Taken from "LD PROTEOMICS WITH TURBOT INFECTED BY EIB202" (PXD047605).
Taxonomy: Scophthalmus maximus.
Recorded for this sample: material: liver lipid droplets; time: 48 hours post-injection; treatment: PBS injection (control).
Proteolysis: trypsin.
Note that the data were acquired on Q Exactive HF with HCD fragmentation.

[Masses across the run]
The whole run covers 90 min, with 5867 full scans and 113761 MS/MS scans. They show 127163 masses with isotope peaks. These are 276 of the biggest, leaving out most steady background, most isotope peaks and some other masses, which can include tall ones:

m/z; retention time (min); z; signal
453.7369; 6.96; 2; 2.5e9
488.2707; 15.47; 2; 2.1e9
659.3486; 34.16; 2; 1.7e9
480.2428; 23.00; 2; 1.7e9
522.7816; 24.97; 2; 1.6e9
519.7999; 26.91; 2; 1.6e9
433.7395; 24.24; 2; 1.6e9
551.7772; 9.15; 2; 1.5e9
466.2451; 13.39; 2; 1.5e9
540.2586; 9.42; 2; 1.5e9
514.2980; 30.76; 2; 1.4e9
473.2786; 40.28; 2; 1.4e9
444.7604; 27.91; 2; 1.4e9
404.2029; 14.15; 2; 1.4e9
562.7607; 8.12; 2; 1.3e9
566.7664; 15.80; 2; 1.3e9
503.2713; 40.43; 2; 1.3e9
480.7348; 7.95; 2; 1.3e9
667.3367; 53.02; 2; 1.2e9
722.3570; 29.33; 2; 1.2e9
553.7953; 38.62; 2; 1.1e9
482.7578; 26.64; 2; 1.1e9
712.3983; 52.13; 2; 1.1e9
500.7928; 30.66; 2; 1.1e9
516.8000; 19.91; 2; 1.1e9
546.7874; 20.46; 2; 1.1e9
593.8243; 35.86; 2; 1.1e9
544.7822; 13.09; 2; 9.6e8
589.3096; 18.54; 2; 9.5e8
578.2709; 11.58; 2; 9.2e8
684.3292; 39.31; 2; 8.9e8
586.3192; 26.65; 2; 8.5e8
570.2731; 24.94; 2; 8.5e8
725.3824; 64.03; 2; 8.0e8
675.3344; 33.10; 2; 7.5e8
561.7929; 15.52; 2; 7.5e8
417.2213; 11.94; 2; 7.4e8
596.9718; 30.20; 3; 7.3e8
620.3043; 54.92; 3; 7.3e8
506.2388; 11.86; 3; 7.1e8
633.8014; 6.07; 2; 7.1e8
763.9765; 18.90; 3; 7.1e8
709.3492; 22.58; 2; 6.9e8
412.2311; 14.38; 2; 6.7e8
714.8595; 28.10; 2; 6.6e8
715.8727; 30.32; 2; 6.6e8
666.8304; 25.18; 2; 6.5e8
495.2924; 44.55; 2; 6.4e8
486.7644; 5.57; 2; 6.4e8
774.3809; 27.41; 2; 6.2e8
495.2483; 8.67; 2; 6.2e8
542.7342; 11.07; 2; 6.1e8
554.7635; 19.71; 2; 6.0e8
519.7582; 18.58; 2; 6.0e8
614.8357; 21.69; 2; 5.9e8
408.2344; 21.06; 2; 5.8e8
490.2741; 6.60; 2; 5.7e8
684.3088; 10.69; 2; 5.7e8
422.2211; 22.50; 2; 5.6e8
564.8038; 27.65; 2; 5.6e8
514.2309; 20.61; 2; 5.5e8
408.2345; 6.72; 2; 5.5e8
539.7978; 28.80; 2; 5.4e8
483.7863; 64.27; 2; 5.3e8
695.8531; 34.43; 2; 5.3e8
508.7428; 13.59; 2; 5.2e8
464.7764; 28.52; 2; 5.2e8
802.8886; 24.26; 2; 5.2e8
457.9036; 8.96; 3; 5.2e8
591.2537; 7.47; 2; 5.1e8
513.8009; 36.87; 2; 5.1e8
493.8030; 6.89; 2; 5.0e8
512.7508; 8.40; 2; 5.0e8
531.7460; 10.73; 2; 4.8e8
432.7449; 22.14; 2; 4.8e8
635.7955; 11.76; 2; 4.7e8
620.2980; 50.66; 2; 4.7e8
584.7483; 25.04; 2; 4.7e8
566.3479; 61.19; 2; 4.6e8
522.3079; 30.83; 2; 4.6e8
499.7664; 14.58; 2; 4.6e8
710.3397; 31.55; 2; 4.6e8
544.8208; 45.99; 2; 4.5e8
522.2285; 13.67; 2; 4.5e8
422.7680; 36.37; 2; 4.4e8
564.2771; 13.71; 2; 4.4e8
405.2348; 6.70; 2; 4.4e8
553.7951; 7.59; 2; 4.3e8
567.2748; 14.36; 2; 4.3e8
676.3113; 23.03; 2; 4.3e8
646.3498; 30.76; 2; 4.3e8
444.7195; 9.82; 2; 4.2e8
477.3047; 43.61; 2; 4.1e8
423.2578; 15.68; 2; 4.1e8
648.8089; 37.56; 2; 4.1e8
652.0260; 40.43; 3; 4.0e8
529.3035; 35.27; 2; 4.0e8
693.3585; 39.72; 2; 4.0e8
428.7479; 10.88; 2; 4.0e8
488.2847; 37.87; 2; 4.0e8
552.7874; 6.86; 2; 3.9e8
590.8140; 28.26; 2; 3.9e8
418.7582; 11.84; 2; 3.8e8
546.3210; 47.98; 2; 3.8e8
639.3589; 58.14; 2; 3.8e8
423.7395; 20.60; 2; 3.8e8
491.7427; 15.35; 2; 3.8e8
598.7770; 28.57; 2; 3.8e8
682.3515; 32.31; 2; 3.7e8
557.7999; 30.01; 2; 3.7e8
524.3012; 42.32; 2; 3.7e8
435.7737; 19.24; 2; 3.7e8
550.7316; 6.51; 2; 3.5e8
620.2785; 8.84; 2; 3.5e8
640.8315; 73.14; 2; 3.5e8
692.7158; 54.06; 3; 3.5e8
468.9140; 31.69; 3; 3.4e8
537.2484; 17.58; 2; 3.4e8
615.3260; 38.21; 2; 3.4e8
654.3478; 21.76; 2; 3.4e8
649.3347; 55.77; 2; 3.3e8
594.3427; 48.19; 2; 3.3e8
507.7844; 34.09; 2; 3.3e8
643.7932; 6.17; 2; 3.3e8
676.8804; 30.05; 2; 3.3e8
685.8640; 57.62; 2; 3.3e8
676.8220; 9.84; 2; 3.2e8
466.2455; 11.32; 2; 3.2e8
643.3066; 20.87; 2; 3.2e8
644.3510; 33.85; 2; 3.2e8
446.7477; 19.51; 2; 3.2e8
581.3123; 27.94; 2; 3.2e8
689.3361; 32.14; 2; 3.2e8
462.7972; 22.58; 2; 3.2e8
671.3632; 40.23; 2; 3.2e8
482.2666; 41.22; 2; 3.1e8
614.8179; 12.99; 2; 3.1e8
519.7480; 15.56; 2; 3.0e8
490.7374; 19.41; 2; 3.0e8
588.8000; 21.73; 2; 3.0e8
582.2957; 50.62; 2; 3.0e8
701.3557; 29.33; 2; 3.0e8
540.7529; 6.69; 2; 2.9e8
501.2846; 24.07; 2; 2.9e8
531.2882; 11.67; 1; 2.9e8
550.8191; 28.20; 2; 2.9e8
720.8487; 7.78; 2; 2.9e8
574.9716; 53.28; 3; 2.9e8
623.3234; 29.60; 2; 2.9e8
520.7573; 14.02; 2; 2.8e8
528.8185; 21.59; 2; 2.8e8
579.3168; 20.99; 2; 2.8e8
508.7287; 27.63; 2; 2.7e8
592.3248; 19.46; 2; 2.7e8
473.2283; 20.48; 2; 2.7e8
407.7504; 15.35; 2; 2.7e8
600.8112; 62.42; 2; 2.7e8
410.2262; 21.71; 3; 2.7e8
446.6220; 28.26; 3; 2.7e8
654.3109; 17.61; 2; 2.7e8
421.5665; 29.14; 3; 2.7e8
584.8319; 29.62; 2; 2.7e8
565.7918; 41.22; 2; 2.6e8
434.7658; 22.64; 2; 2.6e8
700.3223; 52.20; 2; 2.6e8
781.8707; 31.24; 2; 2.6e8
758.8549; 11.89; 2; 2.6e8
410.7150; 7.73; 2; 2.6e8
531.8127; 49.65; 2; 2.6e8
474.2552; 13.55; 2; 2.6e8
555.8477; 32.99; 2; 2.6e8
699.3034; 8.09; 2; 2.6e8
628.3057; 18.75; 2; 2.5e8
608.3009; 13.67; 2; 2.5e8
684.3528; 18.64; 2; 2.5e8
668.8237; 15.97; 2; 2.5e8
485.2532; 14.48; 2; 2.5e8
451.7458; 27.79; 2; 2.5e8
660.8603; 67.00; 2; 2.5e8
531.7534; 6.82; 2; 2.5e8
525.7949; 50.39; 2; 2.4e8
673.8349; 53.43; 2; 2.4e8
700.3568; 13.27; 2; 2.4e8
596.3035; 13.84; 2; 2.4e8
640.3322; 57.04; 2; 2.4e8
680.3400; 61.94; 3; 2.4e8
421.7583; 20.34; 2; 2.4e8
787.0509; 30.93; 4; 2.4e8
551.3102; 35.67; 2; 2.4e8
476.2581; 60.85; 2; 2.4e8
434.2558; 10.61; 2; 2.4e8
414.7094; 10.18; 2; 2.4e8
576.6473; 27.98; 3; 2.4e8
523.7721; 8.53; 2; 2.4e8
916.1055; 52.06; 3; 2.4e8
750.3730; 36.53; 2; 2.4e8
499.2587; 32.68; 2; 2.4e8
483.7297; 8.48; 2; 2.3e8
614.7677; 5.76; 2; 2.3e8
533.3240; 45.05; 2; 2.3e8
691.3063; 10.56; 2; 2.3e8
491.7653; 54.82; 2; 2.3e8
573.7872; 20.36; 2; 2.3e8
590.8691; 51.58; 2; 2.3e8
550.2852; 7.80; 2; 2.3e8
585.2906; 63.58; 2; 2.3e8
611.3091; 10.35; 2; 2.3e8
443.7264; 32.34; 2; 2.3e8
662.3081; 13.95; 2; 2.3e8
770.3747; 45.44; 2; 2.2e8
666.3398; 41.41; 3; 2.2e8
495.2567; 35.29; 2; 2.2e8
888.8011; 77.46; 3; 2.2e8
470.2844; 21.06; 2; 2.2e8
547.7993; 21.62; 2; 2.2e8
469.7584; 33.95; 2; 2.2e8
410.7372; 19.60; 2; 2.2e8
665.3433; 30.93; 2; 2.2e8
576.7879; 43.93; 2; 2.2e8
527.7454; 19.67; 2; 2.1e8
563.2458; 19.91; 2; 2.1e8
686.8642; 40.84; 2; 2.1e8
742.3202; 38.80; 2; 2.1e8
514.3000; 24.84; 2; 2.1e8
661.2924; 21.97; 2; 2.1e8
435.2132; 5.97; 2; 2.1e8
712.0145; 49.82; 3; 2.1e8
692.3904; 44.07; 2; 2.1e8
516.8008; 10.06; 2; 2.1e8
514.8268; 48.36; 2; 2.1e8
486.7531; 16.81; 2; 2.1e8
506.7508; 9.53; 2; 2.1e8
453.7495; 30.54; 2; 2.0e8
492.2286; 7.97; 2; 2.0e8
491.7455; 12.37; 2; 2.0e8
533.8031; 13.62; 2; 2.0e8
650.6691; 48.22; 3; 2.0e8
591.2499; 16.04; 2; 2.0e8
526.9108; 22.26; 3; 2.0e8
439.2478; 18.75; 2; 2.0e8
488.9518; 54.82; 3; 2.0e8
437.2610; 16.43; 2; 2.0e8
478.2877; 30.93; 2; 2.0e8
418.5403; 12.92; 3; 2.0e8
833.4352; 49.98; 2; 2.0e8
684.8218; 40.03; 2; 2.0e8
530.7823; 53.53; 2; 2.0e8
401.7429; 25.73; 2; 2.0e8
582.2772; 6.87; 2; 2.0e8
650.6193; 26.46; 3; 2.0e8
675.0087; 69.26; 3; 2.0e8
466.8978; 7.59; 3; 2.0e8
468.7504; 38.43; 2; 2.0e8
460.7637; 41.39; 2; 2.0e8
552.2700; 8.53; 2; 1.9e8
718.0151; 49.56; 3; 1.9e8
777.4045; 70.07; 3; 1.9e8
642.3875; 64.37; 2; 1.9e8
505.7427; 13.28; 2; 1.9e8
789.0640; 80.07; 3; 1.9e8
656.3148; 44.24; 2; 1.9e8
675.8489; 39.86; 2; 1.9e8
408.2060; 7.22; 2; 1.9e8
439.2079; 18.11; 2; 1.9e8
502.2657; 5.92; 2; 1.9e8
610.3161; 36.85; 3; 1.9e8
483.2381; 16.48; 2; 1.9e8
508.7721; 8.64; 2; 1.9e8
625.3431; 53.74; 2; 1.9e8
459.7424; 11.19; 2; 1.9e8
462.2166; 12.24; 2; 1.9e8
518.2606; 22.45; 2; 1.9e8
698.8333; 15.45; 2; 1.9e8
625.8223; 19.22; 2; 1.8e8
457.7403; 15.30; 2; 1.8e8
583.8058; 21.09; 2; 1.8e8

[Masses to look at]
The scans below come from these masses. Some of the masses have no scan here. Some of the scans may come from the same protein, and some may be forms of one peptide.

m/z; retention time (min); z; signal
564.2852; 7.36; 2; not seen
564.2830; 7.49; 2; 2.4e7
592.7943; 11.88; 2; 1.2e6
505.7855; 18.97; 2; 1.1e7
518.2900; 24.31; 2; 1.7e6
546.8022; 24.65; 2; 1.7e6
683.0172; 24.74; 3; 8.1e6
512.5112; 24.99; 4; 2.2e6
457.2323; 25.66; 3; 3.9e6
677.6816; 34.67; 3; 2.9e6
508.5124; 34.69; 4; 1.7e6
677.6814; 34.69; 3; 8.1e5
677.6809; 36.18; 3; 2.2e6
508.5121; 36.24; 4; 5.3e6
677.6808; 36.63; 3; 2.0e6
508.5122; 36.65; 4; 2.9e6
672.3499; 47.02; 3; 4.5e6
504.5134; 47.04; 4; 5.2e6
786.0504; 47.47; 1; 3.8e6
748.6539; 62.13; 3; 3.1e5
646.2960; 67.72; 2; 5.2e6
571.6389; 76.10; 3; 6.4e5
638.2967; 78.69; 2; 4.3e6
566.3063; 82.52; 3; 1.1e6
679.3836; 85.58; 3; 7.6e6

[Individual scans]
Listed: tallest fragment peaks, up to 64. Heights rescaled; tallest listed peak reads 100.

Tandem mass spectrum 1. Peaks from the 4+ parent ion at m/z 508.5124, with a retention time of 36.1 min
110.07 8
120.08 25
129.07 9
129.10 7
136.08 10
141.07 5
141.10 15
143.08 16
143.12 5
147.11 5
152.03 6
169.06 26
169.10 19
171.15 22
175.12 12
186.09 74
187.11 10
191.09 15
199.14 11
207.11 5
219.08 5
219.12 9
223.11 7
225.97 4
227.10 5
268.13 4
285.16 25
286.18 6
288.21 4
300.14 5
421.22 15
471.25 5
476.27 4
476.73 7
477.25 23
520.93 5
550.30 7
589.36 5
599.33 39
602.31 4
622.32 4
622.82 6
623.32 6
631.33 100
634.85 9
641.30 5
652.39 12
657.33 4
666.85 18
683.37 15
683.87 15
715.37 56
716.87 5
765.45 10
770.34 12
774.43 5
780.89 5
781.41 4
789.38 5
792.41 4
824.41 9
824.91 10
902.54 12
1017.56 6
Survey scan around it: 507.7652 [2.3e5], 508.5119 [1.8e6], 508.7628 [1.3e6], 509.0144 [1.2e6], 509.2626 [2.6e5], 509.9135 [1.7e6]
Best match: GQVVSMPAPM[+15.9949]DHINLHIR
ID confidence: 99%
Protein: alpha-glucosidase (si, A0A8D3C296)
Annotation:
110.07	immonium H
141.10	internal PA-CO
169.06	b2-NH3
169.10	internal PA
171.15	internal VV-CO
175.12	y1
186.09	b2
187.11	internal VS
191.09	internal SM-CO
199.14	internal VV
219.08	internal SM
268.13	b3-NH3
285.16	b3
286.18	internal VVS
288.21	y2
300.14	internal MPA
421.22	y10³⁺
471.25	b5
477.25	y12³⁺
520.93	y13³⁺
599.33	y10-CH4SO²⁺
622.32	y10-H2O²⁺
622.82	y10-H2O²⁺ M+1
623.32	y10-H2O²⁺ M+2
631.33	y10²⁺
634.85	y11-CH4SO²⁺
652.39	y5
666.85	y11²⁺
683.37	y12-CH4SO²⁺
683.87	y12-CH4SO²⁺ M+1
715.37	y12²⁺
780.89	y13²⁺
792.41	y14-CH4SO²⁺
824.41	y14²⁺
824.91	y14²⁺ M+1
902.54	y7
1017.56	y8

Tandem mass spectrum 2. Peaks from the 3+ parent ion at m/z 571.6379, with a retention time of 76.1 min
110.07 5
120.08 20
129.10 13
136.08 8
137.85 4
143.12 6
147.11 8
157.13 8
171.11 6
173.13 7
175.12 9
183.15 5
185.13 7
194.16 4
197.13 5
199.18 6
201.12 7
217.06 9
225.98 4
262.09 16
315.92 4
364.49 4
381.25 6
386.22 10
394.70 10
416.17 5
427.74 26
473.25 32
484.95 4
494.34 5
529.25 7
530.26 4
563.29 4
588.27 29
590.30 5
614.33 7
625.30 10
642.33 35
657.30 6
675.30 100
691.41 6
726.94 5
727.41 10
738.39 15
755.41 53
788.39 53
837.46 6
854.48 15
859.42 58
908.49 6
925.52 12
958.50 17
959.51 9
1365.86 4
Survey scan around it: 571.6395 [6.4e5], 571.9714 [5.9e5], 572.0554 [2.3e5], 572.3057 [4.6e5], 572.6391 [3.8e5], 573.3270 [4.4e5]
Best match: M[+15.9949]NPLGLIVALSDSGT[-18.0106]AR
ID confidence: 80%
Alternatives: M[+15.9949]NPLGLIVALSDS[-18.0106]GTAR (5%); other (15%)
Protein: alpha-glucosidase (si, A0A8D3C296)
Annotation (best match):
143.12	internal LG-CO
157.13	internal AL-CO
171.11	internal LG
173.13	internal LS-CO
175.12	y1
185.13	internal AL
201.12	internal LS
262.09	b2
381.25	internal PLGL
386.22	y4
394.70	y8²⁺
473.25	y5
494.34	internal PLGLI
529.25	b5
588.27	y6
614.33	a6
625.30	b6-NH3
642.33	b6
657.30	y7-H2O
675.30	y7
691.41	b7-CH4SO
727.41	a7
738.39	b7-NH3
755.41	b7
788.39	y8
837.46	b8-NH3
854.48	b8
859.42	y9
908.49	b9-NH3
925.52	b9
958.50	y10

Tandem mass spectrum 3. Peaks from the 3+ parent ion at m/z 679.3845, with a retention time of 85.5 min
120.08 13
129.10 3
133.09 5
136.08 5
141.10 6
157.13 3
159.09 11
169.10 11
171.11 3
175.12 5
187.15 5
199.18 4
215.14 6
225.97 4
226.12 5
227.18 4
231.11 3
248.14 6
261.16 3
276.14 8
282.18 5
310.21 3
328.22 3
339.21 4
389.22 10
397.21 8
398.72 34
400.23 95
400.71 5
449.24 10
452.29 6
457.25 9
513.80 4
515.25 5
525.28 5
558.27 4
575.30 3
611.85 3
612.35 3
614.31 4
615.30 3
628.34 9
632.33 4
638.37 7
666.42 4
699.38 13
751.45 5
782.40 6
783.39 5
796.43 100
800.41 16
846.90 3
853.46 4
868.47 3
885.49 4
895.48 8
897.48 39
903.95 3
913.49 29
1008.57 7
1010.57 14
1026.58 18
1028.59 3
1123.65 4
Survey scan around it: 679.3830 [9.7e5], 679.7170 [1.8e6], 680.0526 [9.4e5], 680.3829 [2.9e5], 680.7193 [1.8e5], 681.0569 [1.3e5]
Best match: QFLWGPALLITPALDPGAR
ID confidence: 99%
Protein: alpha-glucosidase (si, A0A8D3C296)
Annotation:
120.08	immonium F
141.10	internal PA-CO
159.09	immonium W
169.10	internal PA
175.12	y1
187.15	internal IT-CO
199.18	internal LL-CO
215.14	internal IT
226.12	internal GPA
227.18	internal LL
248.14	a2
276.14	b2
282.18	internal PAL
310.21	internal LIT-H2O
328.22	internal LIT
339.21	internal GPAL
389.22	b3
397.21	internal PALD
398.72	y8²⁺
400.23	y4
449.24	y9²⁺
515.25	y5
558.27	b4-NH3
614.31	b5-H2O
628.34	y6
699.38	y7
782.40	b7-H2O
783.39	b7-NH3
796.43	y8
800.41	b7
895.48	b8-H2O
897.48	y9
913.49	b8
1008.57	b9-H2O
1010.57	y10
1026.58	b9
1123.65	y11

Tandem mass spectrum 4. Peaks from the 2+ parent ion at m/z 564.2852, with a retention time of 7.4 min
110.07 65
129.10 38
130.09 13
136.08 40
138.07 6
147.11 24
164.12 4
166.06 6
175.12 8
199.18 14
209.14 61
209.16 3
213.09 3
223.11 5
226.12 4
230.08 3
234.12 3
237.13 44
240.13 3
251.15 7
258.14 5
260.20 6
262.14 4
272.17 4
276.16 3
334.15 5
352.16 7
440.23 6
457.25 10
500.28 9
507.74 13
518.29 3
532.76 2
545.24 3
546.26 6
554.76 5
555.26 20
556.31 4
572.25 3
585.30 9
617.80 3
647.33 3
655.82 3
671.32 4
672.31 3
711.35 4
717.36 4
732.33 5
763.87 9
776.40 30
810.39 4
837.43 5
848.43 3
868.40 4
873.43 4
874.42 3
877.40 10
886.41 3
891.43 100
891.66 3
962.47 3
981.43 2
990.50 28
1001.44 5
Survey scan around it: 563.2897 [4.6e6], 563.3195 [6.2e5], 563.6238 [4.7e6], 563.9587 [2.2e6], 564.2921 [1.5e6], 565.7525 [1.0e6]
Best match: HVDGYVPNAR
ID confidence: 99%
Protein: alpha-glucosidase (si, A0A8D3C296)
Annotation:
110.07	immonium H
136.08	immonium Y
175.12	y1
209.14	a2
237.13	b2
334.15	b3-H2O
352.16	b3
440.23	y4-NH3
457.25	y4
572.25	b5
776.40	y7
873.43	y8-H2O
891.43	y8
990.50	y9

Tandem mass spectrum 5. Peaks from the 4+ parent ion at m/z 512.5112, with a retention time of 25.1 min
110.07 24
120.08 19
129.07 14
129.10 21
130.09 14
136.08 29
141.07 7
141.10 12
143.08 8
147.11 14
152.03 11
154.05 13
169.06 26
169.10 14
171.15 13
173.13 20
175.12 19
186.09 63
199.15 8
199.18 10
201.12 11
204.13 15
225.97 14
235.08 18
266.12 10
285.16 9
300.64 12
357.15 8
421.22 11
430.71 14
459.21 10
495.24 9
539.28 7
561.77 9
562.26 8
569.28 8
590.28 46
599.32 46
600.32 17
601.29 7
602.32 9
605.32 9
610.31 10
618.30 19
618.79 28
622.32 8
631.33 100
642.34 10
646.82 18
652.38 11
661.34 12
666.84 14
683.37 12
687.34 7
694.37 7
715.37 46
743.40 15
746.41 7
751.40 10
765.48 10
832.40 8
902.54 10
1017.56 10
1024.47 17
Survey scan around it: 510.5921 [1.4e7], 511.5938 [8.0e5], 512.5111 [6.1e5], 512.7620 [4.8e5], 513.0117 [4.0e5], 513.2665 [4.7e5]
Against scan 1, this peptide measures about 16.00 Da heavier. Recurring here: scan 1's y1, y5, y7, y8, y10²⁺, y10³⁺, y11²⁺ and y12²⁺. Shifted by that mass, divided by the ion's charge: that scan's y14²⁺ to 832.40.
Best match: GQVVSM[+15.9949]PAPM[+15.9949]DHINLHIR
ID confidence: 99%
Protein: alpha-glucosidase (si, A0A8D3C296)
Annotation:
110.07	immonium H
169.06	b2-NH3
175.12	y1
186.09	b2
285.16	b3
421.22	y10³⁺
599.32	y10-CH4SO²⁺
618.30	b6
622.32	y10-H2O²⁺
631.33	y10²⁺
652.38	y5
666.84	y11²⁺
683.37	y12-CH4SO²⁺
715.37	y12²⁺
765.48	y6
832.40	y14²⁺
902.54	y7
1017.56	y8

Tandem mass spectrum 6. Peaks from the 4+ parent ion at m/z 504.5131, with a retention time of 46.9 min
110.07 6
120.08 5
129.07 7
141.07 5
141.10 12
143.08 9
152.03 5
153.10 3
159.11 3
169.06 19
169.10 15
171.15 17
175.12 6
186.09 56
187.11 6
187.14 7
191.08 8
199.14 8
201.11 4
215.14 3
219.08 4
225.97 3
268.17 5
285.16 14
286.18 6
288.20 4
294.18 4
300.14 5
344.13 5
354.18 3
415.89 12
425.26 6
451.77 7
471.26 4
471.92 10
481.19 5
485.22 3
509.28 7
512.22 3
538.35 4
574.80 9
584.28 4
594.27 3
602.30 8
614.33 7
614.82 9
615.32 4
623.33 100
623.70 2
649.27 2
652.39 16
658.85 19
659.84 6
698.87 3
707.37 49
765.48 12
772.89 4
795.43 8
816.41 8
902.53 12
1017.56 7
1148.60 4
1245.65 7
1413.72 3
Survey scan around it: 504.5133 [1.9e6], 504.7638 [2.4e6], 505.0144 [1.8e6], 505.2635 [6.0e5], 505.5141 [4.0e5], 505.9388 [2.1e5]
Relative to scan 1, this peptide measures about 16.00 Da lighter. Shared peaks include that scan's b2, b3, b5, y1, y2, y5, y7 and y8. Moved by the same mass, divided by the ion's charge: scan 1's y10²⁺ to 623.33, y10³⁺ to 415.89, y11²⁺ to 658.85, y12²⁺ to 707.37, y12³⁺ to 471.92.
Best match: GQVVSMPAPMDHINLHIR
ID confidence: 99%
Protein: alpha-glucosidase (si, A0A8D3C296)
Annotation:
110.07	immonium H
141.10	internal PA-CO
159.11	internal VS-CO
169.06	b2-NH3
169.10	internal PA
171.15	internal VV-CO
175.12	y1
186.09	b2
187.11	internal VS
191.08	internal SM-CO
199.14	internal VV
219.08	internal SM
268.17	internal VVS-H2O
285.16	b3
286.18	internal VVS
288.20	y2
300.14	internal MPA
344.13	internal PMD
415.89	y10³⁺
425.26	y3
451.77	y7²⁺
471.26	b5
471.92	y12³⁺
481.19	internal PMDH
509.28	y8²⁺
512.22	internal PAPMD
538.35	y4
574.80	y9²⁺
584.28	b6-H2O
594.27	internal PMDHI
602.30	b6
614.33	y10-H2O²⁺
614.82	y10-NH3²⁺
623.33	y10²⁺
649.27	internal PAPMDH
652.39	y5
658.85	y11²⁺
707.37	y12²⁺
765.48	y6
772.89	y13²⁺
816.41	y14²⁺
902.53	y7
1017.56	y8
1148.60	y9
1245.65	y10

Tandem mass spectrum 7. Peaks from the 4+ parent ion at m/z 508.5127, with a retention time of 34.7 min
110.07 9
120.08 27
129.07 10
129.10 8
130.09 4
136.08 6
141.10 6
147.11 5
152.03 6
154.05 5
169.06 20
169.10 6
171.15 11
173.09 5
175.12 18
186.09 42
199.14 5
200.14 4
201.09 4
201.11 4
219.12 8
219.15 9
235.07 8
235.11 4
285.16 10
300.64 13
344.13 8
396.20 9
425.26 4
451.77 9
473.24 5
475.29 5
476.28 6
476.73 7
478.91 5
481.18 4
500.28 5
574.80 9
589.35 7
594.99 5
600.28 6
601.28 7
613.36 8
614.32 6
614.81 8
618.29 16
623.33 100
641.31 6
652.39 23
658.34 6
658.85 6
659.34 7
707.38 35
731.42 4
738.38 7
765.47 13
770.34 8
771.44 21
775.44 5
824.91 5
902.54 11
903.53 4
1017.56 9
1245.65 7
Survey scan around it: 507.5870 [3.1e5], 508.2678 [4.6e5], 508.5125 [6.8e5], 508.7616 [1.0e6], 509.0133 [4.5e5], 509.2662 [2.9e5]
Same precursor as scan 1. A modification may sit on another residue here, which would move the fragments between the two sites. The peaks in common include that scan's b2, b3, y1, y5, y7 and y8.
Best match: GQVVSM[+15.9949]PAPMDHINLHIR
ID confidence: 99%
Protein: alpha-glucosidase (si, A0A8D3C296)
Annotation:
110.07	immonium H
141.10	internal PA-CO
169.06	b2-NH3
169.10	internal PA
171.15	internal VV-CO
175.12	y1
186.09	b2
199.14	internal VV
235.07	internal SM[+15.9949]
285.16	b3
344.13	internal PMD
425.26	y3
451.77	y7²⁺
481.18	internal PMDH
500.28	y8-H2O²⁺
574.80	y9²⁺
600.28	b6-H2O
614.32	y10-H2O²⁺
614.81	y10-NH3²⁺
618.29	b6
623.33	y10²⁺
652.39	y5
658.85	y11²⁺
659.34	y11²⁺ M+1
707.38	y12²⁺
765.47	y6
902.54	y7
1017.56	y8
1245.65	y10

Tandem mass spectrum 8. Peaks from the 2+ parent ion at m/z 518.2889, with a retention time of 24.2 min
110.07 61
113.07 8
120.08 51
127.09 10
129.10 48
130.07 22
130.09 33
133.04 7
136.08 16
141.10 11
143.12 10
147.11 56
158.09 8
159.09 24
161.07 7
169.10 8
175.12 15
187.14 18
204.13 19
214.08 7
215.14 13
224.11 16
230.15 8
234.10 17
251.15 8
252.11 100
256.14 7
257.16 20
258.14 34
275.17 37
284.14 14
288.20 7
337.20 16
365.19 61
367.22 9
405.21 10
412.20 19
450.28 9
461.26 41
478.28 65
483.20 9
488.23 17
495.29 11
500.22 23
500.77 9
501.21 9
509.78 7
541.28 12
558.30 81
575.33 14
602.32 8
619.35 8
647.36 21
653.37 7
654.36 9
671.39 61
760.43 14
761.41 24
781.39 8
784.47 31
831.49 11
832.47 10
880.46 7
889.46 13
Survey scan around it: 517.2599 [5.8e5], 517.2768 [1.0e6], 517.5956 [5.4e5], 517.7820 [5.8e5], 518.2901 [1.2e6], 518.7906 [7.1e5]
Best match: GGHILPWQK
ID confidence: 99%
Protein: alpha-glucosidase (si, A0A8D3C296)
Annotation:
110.07	immonium H
129.10	y1-H2O
130.09	y1-NH3
147.11	y1
159.09	immonium W
224.11	a3
234.10	b3-H2O
251.15	internal HI
252.11	b3
256.14	internal PW-CO
257.16	y2-H2O
258.14	y2-NH3
275.17	y2
284.14	internal PW
337.20	a4
365.19	b4
412.20	internal PWQ
450.28	a5
461.26	y7²⁺
478.28	b5
509.78	prec-NH3²⁺
541.28	y4-NH3
558.30	y4
575.33	b6
654.36	y5-NH3
671.39	y5
761.41	b7
784.47	y6
889.46	b8

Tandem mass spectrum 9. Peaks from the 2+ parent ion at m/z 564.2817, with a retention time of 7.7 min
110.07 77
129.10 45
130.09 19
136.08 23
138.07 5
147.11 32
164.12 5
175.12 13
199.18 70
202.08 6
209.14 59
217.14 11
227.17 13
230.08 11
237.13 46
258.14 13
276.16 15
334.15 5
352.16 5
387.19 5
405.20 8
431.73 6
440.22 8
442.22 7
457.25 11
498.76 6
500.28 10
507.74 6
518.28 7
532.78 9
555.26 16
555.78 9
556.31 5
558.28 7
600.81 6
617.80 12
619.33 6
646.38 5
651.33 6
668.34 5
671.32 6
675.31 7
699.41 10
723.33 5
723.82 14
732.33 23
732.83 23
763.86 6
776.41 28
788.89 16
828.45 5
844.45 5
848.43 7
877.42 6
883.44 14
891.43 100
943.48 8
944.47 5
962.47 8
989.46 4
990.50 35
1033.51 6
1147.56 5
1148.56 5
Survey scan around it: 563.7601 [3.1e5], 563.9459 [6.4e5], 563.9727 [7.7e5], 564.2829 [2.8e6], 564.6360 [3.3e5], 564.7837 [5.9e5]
The same precursor as scan 4 and at about the same time. The peaks in common include that scan's b2, b3, y1, y4, y7, y8 and y9.
Best match: HVDGYVPNAR
ID confidence: 99%
Protein: alpha-glucosidase (si, A0A8D3C296)
Annotation:
110.07	immonium H
136.08	immonium Y
175.12	y1
209.14	a2
237.13	b2
334.15	b3-H2O
352.16	b3
440.22	y4-NH3
457.25	y4
556.31	y5
671.32	b6
776.41	y7
891.43	y8
990.50	y9
Probably mixed in: LINDSNANSDKIEEK (3+, m/z 563.95): y1 147.11, b2 227.17, y2 276.16, y3 405.20, y4 518.28, y9 1033.51, y10 1147.56

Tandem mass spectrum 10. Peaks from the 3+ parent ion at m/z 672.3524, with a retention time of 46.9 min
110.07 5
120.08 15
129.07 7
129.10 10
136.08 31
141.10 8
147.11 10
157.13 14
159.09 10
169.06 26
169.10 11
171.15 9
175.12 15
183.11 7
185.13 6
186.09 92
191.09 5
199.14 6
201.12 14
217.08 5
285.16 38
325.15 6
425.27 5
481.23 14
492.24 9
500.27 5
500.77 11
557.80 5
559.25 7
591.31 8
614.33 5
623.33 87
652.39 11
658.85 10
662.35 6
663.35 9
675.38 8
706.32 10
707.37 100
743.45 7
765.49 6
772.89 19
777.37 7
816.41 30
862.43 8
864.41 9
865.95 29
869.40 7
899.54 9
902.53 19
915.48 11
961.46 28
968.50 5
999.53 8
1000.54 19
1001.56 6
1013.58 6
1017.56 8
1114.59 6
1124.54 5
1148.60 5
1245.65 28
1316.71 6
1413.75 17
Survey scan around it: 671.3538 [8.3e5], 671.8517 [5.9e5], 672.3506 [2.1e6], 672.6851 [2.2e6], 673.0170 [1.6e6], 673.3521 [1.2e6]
Same neutral mass as scan 6, at another charge and at about the same time. The peaks in common include that scan's y8, y9, y10, y10²⁺, y11²⁺, y12²⁺, y13²⁺ and y14²⁺.
Best match: GQVVSMPAPMDHINLHIR
ID confidence: 99%
Protein: alpha-glucosidase (si, A0A8D3C296)
Annotation:
110.07	immonium H
141.10	internal PA-CO
169.06	b2-NH3
169.10	internal PA
171.15	internal VV-CO
175.12	y1
186.09	b2
199.14	internal VV
285.16	b3
425.27	y3
500.27	y8-H2O²⁺
500.77	y8-NH3²⁺
623.33	y10²⁺
652.39	y5
658.85	y11²⁺
707.37	y12²⁺
772.89	y13²⁺
816.41	y14²⁺
865.95	y15²⁺
902.53	y7
915.48	y16²⁺
1000.54	y8-NH3
1017.56	y8
1148.60	y9
1245.65	y10
1413.75	y12

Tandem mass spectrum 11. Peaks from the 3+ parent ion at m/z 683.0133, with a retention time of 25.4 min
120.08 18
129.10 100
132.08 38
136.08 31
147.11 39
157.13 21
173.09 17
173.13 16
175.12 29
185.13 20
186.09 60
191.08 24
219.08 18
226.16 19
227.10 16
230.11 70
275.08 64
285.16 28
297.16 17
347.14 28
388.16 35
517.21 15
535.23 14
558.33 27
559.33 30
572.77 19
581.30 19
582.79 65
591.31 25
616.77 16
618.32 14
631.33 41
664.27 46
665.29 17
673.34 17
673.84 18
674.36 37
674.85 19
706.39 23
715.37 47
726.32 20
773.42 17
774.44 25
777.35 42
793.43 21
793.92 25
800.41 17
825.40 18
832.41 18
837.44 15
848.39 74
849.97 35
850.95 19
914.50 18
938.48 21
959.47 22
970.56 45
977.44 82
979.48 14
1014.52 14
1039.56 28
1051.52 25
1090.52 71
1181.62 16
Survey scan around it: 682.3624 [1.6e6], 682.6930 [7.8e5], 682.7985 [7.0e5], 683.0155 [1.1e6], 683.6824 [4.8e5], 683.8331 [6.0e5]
Same neutral mass as scan 5, in a different charge state and at about the same time. Shared peaks include scan 5's b2, b3, y1, y10²⁺, y12²⁺ and y14²⁺.
Best match: GQVVSM[+15.9949]PAPM[+15.9949]DHINLHIR
ID confidence: 90%
Protein: alpha-glucosidase (si, A0A8D3C296)
Annotation:
175.12	y1
186.09	b2
285.16	b3
631.33	y10²⁺
715.37	y12²⁺
800.41	y14-CH4SO²⁺
832.41	y14²⁺
Probably mixed in: NC[+57.0215]LEAIEEC[+57.0215]AR (2+, m/z 682.80): b2 275.08, b3 388.16, b4 517.21, y4 535.23, y6 777.35, y7 848.39, y8 977.44, y9 1090.52

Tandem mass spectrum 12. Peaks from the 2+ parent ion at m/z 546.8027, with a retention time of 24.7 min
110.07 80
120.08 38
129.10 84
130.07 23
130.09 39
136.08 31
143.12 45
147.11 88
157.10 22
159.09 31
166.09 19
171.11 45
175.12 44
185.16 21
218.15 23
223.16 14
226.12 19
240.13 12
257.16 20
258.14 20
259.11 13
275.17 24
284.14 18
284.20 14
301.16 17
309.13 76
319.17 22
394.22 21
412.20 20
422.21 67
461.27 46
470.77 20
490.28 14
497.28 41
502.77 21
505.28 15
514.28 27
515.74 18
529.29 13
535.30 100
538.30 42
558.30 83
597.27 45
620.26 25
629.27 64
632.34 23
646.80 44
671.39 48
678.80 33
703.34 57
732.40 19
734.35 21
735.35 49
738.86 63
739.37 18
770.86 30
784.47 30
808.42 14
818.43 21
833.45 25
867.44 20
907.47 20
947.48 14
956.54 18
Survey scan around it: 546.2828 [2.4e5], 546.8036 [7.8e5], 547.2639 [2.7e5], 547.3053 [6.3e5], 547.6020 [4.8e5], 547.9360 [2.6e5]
Against scan 8, the neutral mass is about 57.03 Da heavier. The peaks in common include scan 8's y1, y2, y4, y5, y6 and y7²⁺. Shifted by that mass: scan 8's b3 to 309.13, b4 to 422.21, b5 to 535.30, b7 to 818.43.
Best match: [+57.0215]-GGHILPWQK
ID confidence: 70%
Alternatives: other (30%)
Protein: alpha-glucosidase (si, A0A8D3C296), if the peptide is right
Annotation:
110.07	immonium H
129.10	y1-H2O
130.09	y1-NH3
147.11	y1
159.09	immonium W
257.16	y2-H2O
258.14	y2-NH3
275.17	y2
309.13	b3
394.22	a4
412.20	internal PWQ
422.21	b4
461.27	y7²⁺
535.30	b5
558.30	y4
671.39	y5
784.47	y6
818.43	b7

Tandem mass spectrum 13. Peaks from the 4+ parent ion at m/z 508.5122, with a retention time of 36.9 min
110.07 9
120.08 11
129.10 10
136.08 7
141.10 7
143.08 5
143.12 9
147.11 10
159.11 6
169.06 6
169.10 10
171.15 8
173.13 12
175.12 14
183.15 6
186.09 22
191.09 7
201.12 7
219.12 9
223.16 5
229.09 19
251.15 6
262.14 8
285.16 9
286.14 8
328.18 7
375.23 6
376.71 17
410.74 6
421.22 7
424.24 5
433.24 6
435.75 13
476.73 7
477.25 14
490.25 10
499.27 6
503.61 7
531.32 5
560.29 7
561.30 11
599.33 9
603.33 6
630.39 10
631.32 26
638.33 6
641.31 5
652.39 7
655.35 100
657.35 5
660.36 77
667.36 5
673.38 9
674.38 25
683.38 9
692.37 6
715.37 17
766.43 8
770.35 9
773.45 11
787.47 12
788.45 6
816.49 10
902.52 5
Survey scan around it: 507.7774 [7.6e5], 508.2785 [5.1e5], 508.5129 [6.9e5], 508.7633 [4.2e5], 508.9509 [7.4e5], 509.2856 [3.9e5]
The same precursor as scan 1. The peaks in common include scan 1's b2, b3, y1, y5, y10²⁺, y10³⁺, y12²⁺ and y12³⁺.
Best match: GQVVSMPAPM[+15.9949]DHINLHIR
ID confidence: 90%
Protein: alpha-glucosidase (si, A0A8D3C296)
Annotation:
110.07	immonium H
169.06	b2-NH3
175.12	y1
186.09	b2
285.16	b3
421.22	y10³⁺
477.25	y12³⁺
599.33	y10-CH4SO²⁺
631.32	y10²⁺
652.39	y5
683.38	y12-CH4SO²⁺
715.37	y12²⁺
902.52	y7

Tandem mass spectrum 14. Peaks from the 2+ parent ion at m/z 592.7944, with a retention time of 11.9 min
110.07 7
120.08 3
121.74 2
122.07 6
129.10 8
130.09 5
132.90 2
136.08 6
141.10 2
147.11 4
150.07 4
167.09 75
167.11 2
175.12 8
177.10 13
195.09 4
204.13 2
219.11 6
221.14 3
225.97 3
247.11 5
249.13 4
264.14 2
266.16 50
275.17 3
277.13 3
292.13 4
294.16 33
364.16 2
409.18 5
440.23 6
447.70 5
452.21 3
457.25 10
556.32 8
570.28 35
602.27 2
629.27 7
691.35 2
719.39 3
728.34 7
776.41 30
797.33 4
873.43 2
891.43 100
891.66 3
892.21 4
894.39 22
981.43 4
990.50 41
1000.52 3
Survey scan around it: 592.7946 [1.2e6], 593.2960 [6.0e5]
Compared with scan 4, this peptide measures about 57.02 Da heavier. The peaks in common include that scan's y1, y4, y7, y8 and y9. Shifted by that mass: that scan's b2 to 294.16, b3 to 409.18, b5 to 629.27.
Best match: H[+57.0215]VDGYVPNAR
ID confidence: 70%
Alternatives: [+57.0215]-HVDGYVPNAR (20%)
Protein: alpha-glucosidase (si, A0A8D3C296)
Annotation (best match):
110.07	immonium H
136.08	immonium Y
167.09	a1
175.12	y1
266.16	a2
294.16	b2
409.18	b3
440.23	y4-NH3
457.25	y4
556.32	y5
629.27	b5
719.39	y6
728.34	b6
776.41	y7
873.43	y8-H2O
891.43	y8
990.50	y9

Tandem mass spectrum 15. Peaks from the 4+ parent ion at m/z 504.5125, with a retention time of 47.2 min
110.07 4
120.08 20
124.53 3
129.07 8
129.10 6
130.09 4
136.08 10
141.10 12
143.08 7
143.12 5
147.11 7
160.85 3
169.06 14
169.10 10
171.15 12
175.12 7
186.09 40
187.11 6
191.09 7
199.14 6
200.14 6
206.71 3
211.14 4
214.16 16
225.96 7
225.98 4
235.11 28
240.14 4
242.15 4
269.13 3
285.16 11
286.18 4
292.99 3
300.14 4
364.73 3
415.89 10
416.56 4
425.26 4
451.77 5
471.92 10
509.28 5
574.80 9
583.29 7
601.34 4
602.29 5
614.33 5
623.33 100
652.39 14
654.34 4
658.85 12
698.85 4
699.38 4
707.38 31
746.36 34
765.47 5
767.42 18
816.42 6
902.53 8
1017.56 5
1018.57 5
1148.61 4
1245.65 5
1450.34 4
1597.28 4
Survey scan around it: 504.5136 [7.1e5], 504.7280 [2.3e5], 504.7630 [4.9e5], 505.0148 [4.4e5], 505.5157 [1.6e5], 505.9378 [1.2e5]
The same precursor as scan 6 and at about the same time. Shared peaks include scan 6's y9²⁺, y10, y10²⁺, y10³⁺, y11²⁺, y12²⁺, y12³⁺ and y14²⁺.
Best match: GQVVSMPAPMDHINLHIR
ID confidence: 99%
Protein: alpha-glucosidase (si, A0A8D3C296)
Annotation:
110.07	immonium H
141.10	internal PA-CO
169.06	b2-NH3
169.10	internal PA
171.15	internal VV-CO
175.12	y1
186.09	b2
187.11	internal VS
199.14	internal VV
285.16	b3
286.18	internal VVS
300.14	internal MPA
415.89	y10³⁺
425.26	y3
451.77	y7²⁺
471.92	y12³⁺
509.28	y8²⁺
574.80	y9²⁺
602.29	b6
614.33	y10-H2O²⁺
623.33	y10²⁺
652.39	y5
658.85	y11²⁺
707.38	y12²⁺
765.47	y6
816.42	y14²⁺
902.53	y7
1017.56	y8
1018.57	y8 M+1
1148.61	y9
1245.65	y10

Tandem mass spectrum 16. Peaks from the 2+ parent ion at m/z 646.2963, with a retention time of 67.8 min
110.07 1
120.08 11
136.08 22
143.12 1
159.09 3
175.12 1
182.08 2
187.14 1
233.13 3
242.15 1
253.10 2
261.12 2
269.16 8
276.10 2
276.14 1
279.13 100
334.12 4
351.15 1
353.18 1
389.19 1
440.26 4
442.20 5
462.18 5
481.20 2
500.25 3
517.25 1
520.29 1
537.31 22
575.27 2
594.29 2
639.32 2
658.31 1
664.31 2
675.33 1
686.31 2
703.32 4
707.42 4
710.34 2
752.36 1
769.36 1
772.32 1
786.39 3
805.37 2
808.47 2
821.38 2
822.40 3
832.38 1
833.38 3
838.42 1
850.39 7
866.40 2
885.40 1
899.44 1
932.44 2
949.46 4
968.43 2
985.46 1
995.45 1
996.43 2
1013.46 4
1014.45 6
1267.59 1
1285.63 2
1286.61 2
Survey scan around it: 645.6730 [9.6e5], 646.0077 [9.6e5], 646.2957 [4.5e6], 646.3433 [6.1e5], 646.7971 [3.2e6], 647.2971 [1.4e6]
Best match: WM[+15.9949]QLGAFYPY
ID confidence: 90%
Alternatives: W[+15.9949]MQLGAFYPY (5%)
Protein: alpha-glucosidase (si, A0A8D3C296)
Annotation (best match):
120.08	immonium F
136.08	immonium Y
159.09	immonium W
182.08	y1
242.15	internal QL
261.12	y2-H2O
276.10	internal M[+15.9949]Q
276.14	internal GAF
279.13	y2
334.12	b2
389.19	internal M[+15.9949]QL
442.20	y3
462.18	b3
575.27	b4
639.32	b6-CH4SO
675.33	a6
703.32	b6
786.39	b7-CH4SO
822.40	a7
832.38	b7-H2O
850.39	b7
949.46	b8-CH4SO
985.46	a8
995.45	b8-H2O
996.43	b8-NH3
1013.46	b8

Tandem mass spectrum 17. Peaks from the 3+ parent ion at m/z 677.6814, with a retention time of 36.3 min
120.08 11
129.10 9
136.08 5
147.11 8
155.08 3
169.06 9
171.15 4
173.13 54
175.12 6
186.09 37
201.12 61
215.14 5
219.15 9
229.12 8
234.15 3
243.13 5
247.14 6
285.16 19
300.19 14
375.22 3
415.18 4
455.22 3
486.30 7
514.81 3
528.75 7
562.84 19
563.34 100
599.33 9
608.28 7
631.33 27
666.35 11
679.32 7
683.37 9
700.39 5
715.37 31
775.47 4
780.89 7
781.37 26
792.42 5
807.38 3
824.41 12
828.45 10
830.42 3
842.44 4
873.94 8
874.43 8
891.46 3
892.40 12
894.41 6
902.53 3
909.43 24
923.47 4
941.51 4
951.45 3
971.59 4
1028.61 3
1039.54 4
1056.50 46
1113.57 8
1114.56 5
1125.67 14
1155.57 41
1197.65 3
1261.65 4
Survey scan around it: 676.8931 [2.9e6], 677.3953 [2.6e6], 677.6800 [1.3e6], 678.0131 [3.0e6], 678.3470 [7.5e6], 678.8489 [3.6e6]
Same neutral mass as scan 7, at another charge, but 2 min later. A modification may sit on another residue here, which would move the fragments between the two sites. Shared peaks include scan 7's b2, b3, y1 and y7.
Best match: GQVVSMPAPM[+15.9949]DHINLHIR
ID confidence: 90%
Protein: alpha-glucosidase (si, A0A8D3C296)
Annotation:
169.06	b2-NH3
175.12	y1
186.09	b2
285.16	b3
599.33	y10-CH4SO²⁺
631.33	y10²⁺
683.37	y12-CH4SO²⁺
715.37	y12²⁺
780.89	y13²⁺
824.41	y14²⁺
873.94	y15²⁺
902.53	y7
923.47	y16²⁺
1197.65	y10-CH4SO
1261.65	y10

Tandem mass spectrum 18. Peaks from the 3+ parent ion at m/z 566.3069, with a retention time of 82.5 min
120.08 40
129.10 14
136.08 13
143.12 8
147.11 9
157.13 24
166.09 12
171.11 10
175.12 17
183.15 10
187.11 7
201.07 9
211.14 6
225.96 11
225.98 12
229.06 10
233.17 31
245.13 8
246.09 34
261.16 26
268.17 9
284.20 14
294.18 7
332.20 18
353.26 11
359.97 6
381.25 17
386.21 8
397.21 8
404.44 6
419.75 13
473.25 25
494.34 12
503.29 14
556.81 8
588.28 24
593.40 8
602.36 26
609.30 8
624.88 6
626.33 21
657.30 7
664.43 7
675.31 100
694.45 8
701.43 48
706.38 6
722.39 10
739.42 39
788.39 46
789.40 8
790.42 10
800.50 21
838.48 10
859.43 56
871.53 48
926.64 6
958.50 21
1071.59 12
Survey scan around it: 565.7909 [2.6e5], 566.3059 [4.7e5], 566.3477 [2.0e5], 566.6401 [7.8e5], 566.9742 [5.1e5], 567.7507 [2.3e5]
Best match: MNPLGLIVALSDSGT[-18.0106]AR
ID confidence: 80%
Alternatives: MNPLGLIVALSDS[-18.0106]GTAR (5%); other (15%)
Protein: alpha-glucosidase (si, A0A8D3C296)
Annotation (best match):
143.12	internal LG-CO
171.11	internal LG
175.12	y1
183.15	internal PL-CO
211.14	internal PL
229.06	b2-NH3
246.09	b2
268.17	internal PLG
284.20	internal LGL
381.25	internal PLGL
386.21	y4
473.25	y5
494.34	internal PLGLI
588.28	y6
609.30	b6-NH3
626.33	b6
657.30	y7-H2O
675.31	y7
722.39	b7-NH3
739.42	b7
788.39	y8
838.48	b8
859.43	y9
958.50	y10
1071.59	y11

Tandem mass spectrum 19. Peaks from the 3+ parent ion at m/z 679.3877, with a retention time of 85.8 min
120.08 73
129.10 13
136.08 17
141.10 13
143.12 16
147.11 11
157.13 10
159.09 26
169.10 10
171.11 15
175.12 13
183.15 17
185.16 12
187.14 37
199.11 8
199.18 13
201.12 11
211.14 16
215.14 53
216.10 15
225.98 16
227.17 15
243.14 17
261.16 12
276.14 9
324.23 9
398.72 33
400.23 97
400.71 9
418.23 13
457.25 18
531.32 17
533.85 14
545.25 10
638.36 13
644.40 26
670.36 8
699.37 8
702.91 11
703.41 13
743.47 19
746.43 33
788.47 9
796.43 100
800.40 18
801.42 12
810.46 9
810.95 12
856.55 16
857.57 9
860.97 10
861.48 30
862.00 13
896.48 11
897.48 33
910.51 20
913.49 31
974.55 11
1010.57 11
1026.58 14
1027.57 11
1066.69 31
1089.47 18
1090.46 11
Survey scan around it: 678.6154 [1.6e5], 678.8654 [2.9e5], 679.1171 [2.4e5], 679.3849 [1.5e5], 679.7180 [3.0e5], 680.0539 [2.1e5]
Same precursor as scan 3 and at about the same time. Recurring here: scan 3's b9, y1, y4, y7, y8, y8²⁺, y9 and y10.
Best match: QFLWGPALLITPALDPGAR
ID confidence: 90%
Protein: alpha-glucosidase (si, A0A8D3C296)
Annotation:
120.08	immonium F
159.09	immonium W
175.12	y1
276.14	b2
398.72	y8²⁺
400.23	y4
699.37	y7
702.91	y14²⁺
703.41	y14²⁺ M+1
796.43	y8
800.40	b7
896.48	b8-NH3
897.48	y9
913.49	b8
1010.57	y10
1026.58	b9

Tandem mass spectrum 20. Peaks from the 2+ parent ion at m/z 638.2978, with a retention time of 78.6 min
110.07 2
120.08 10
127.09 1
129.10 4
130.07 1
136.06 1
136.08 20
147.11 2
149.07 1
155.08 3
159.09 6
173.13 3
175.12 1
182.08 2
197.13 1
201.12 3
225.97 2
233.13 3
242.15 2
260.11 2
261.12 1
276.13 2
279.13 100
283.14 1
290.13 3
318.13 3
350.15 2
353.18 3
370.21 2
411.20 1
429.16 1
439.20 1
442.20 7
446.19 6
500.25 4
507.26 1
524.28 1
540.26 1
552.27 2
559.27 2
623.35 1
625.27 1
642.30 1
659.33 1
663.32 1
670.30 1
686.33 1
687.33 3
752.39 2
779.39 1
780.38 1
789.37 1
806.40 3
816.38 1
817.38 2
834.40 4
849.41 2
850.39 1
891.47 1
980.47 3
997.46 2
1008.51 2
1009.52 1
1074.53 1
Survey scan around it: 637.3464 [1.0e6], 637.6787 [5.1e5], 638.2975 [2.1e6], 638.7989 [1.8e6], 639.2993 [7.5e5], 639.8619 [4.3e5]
Compared with scan 16, this peptide measures about 16.00 Da lighter. Recurring here: that scan's y1, y2 and y3. Moved by the same mass: that scan's b2 to 318.13, b3 to 446.19, b4 to 559.27, b6 to 687.33, b7 to 834.40.
Best match: WMQLGAFYPY
ID confidence: 99%
Protein: alpha-glucosidase (si, A0A8D3C296)
Annotation:
120.08	immonium F
136.08	immonium Y
159.09	immonium W
182.08	y1
242.15	internal QL
260.11	internal MQ
261.12	y2-H2O
276.13	internal GAF
279.13	y2
290.13	a2
318.13	b2
370.21	internal QLGA
429.16	b3-NH3
439.20	internal GAFY
442.20	y3
446.19	b3
559.27	b4
659.33	a6
670.30	b6-NH3
687.33	b6
806.40	a7
816.38	b7-H2O
834.40	b7
997.46	b8

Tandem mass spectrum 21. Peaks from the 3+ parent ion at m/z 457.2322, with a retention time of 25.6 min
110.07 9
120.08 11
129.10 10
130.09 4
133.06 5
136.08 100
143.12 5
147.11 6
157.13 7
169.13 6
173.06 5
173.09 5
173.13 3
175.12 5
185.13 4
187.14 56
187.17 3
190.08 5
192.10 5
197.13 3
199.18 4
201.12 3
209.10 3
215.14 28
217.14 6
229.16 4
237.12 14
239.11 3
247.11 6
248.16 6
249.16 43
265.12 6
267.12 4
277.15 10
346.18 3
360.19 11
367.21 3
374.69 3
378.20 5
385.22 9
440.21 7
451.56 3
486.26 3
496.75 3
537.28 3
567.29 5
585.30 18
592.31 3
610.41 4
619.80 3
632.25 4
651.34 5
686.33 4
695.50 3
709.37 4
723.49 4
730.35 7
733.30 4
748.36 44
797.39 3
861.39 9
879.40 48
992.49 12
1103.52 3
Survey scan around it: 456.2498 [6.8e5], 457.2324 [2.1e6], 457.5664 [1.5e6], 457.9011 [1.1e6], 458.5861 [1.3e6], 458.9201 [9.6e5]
Best match: LYTLMYEAHTK
ID confidence: 99%
Protein: alpha-glucosidase (si, A0A8D3C296)
Annotation:
110.07	immonium H
129.10	y1-H2O
130.09	y1-NH3
136.08	immonium Y
147.11	y1
187.14	internal TL-CO
197.13	internal TL-H2O
209.10	internal AH
215.14	internal TL
237.12	internal YT-CO
239.11	internal HT
247.11	internal YT-H2O
248.16	y2
249.16	a2
265.12	internal YT
277.15	b2
346.18	internal TLM
360.19	b3-H2O
367.21	y3-H2O
374.69	y6²⁺
378.20	b3
385.22	y3
440.21	y7²⁺
496.75	y8²⁺
567.29	y5-H2O
585.30	y5
619.80	y10-H2O²⁺
730.35	y6-H2O
748.36	y6
861.39	y7-H2O
879.40	y7
992.49	y8

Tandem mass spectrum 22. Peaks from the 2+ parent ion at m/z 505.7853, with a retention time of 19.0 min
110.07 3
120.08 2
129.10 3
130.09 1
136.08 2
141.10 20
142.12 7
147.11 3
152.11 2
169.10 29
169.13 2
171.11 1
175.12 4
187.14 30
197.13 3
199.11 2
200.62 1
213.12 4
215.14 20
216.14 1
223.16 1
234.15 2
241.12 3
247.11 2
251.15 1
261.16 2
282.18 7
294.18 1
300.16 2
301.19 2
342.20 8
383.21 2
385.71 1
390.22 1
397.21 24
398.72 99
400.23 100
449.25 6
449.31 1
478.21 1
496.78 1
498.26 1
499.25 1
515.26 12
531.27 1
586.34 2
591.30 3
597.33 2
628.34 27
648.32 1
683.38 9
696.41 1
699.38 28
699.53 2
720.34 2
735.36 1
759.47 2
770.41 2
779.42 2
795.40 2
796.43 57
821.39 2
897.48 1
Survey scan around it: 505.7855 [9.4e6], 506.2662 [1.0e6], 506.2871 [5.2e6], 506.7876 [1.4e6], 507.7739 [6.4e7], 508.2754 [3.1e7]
Against scan 3, the neutral mass is about 1025.58 Da lighter. The peaks in common include that scan's y4, y5, y6, y7, y8, y8²⁺, y9 and y9²⁺.
Best match: ITPALDPGAR
ID confidence: 99%
Protein: alpha-glucosidase (si, A0A8D3C296)
Annotation:
141.10	internal PA-CO
169.10	internal PA
171.11	internal TP-CO
175.12	y1
187.14	a2
197.13	b2-H2O
199.11	internal TP
215.14	b2
282.18	internal PAL
294.18	b3-H2O
300.16	internal ALD
383.21	y4-NH3
397.21	internal PALD
398.72	y8²⁺
400.23	y4
449.25	y9²⁺
496.78	prec-H2O²⁺
515.26	y5
628.34	y6
699.38	y7
796.43	y8
897.48	y9

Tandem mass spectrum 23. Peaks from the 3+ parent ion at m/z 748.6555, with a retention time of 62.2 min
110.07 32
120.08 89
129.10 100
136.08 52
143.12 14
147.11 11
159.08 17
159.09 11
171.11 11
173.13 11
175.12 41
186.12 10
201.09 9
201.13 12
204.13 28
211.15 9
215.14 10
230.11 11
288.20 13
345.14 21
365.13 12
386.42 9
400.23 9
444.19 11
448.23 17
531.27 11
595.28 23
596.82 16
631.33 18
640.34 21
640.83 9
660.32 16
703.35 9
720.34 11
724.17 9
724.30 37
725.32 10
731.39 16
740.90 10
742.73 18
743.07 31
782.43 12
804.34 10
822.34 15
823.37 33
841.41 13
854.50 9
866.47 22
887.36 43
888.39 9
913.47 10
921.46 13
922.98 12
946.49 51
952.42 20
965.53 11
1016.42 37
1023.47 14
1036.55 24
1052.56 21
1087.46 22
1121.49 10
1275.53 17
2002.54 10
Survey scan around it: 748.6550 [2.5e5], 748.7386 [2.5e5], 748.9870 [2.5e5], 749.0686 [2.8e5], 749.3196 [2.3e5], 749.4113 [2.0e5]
Best match: TGADIC[+57.0215]GFFSTAEYEM[+15.9949]C[+57.0215]LR
ID confidence: 99%
Protein: alpha-glucosidase (si, A0A8D3C296)
Annotation:
120.08	immonium F
136.08	immonium Y
159.08	b2
175.12	y1
230.11	b3
288.20	y2
345.14	b4
365.13	internal C[+57.0215]GF
444.19	y6²⁺
448.23	y3
531.27	y4-CH4SO
595.28	y4
660.32	y5-CH4SO
724.30	y5
804.34	b8-H2O
822.34	b8
823.37	y6-CH4SO
887.36	y6
952.42	y7-CH4SO
1016.42	y7
1087.46	y8
1275.53	y10

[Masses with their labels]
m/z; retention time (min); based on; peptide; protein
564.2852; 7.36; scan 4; HVDGYVPNAR; alpha-glucosidase (A0A8D3C296)
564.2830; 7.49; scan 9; HVDGYVPNAR; alpha-glucosidase (A0A8D3C296)
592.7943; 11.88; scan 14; H[+57.0215]VDGYVPNAR (site uncertain); alpha-glucosidase (A0A8D3C296)
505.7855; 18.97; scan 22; ITPALDPGAR; alpha-glucosidase (A0A8D3C296)
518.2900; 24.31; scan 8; GGHILPWQK; alpha-glucosidase (A0A8D3C296)
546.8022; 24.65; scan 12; [+57.0215]-GGHILPWQK (uncertain); alpha-glucosidase (A0A8D3C296), if the peptide is right
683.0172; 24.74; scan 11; GQVVSM[+15.9949]PAPM[+15.9949]DHINLHIR; alpha-glucosidase (A0A8D3C296)
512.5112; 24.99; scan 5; GQVVSM[+15.9949]PAPM[+15.9949]DHINLHIR; alpha-glucosidase (A0A8D3C296)
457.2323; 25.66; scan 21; LYTLMYEAHTK; alpha-glucosidase (A0A8D3C296)
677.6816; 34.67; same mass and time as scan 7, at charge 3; GQVVSM[+15.9949]PAPMDHINLHIR; alpha-glucosidase (A0A8D3C296)
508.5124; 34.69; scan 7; GQVVSM[+15.9949]PAPMDHINLHIR; alpha-glucosidase (A0A8D3C296)
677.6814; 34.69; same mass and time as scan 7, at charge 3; GQVVSM[+15.9949]PAPMDHINLHIR; alpha-glucosidase (A0A8D3C296)
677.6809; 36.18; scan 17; GQVVSMPAPM[+15.9949]DHINLHIR; alpha-glucosidase (A0A8D3C296)
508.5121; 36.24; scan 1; GQVVSMPAPM[+15.9949]DHINLHIR; alpha-glucosidase (A0A8D3C296)
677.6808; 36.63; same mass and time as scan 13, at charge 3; GQVVSMPAPM[+15.9949]DHINLHIR; alpha-glucosidase (A0A8D3C296)
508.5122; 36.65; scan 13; GQVVSMPAPM[+15.9949]DHINLHIR; alpha-glucosidase (A0A8D3C296)
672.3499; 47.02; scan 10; GQVVSMPAPMDHINLHIR; alpha-glucosidase (A0A8D3C296)
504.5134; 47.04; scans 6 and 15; GQVVSMPAPMDHINLHIR; alpha-glucosidase (A0A8D3C296)
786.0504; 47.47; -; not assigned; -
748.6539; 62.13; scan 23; TGADIC[+57.0215]GFFSTAEYEM[+15.9949]C[+57.0215]LR; alpha-glucosidase (A0A8D3C296)
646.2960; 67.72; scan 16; WM[+15.9949]QLGAFYPY (site uncertain); alpha-glucosidase (A0A8D3C296)
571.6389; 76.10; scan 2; M[+15.9949]NPLGLIVALSDSGT[-18.0106]AR (site uncertain); alpha-glucosidase (A0A8D3C296)
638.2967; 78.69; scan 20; WMQLGAFYPY; alpha-glucosidase (A0A8D3C296)
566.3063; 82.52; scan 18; MNPLGLIVALSDSGT[-18.0106]AR (site uncertain); alpha-glucosidase (A0A8D3C296)
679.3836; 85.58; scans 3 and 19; QFLWGPALLITPALDPGAR; alpha-glucosidase (A0A8D3C296)

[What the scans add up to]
- Scans 1, 2, 3, 4, 5, 6, 7, 8, 9, 10, 11, 13, 14, 15, 16, 17, 18, 19, 20, 21, 22 and 23: 9 peptides of alpha-glucosidase (si, A0A8D3C296). These scans cover residues 1520-1548, 1587-1597, 1621-1649, 1663-1689 and 1699-1715 of its 1825 residues. Scan 12 may belong here too.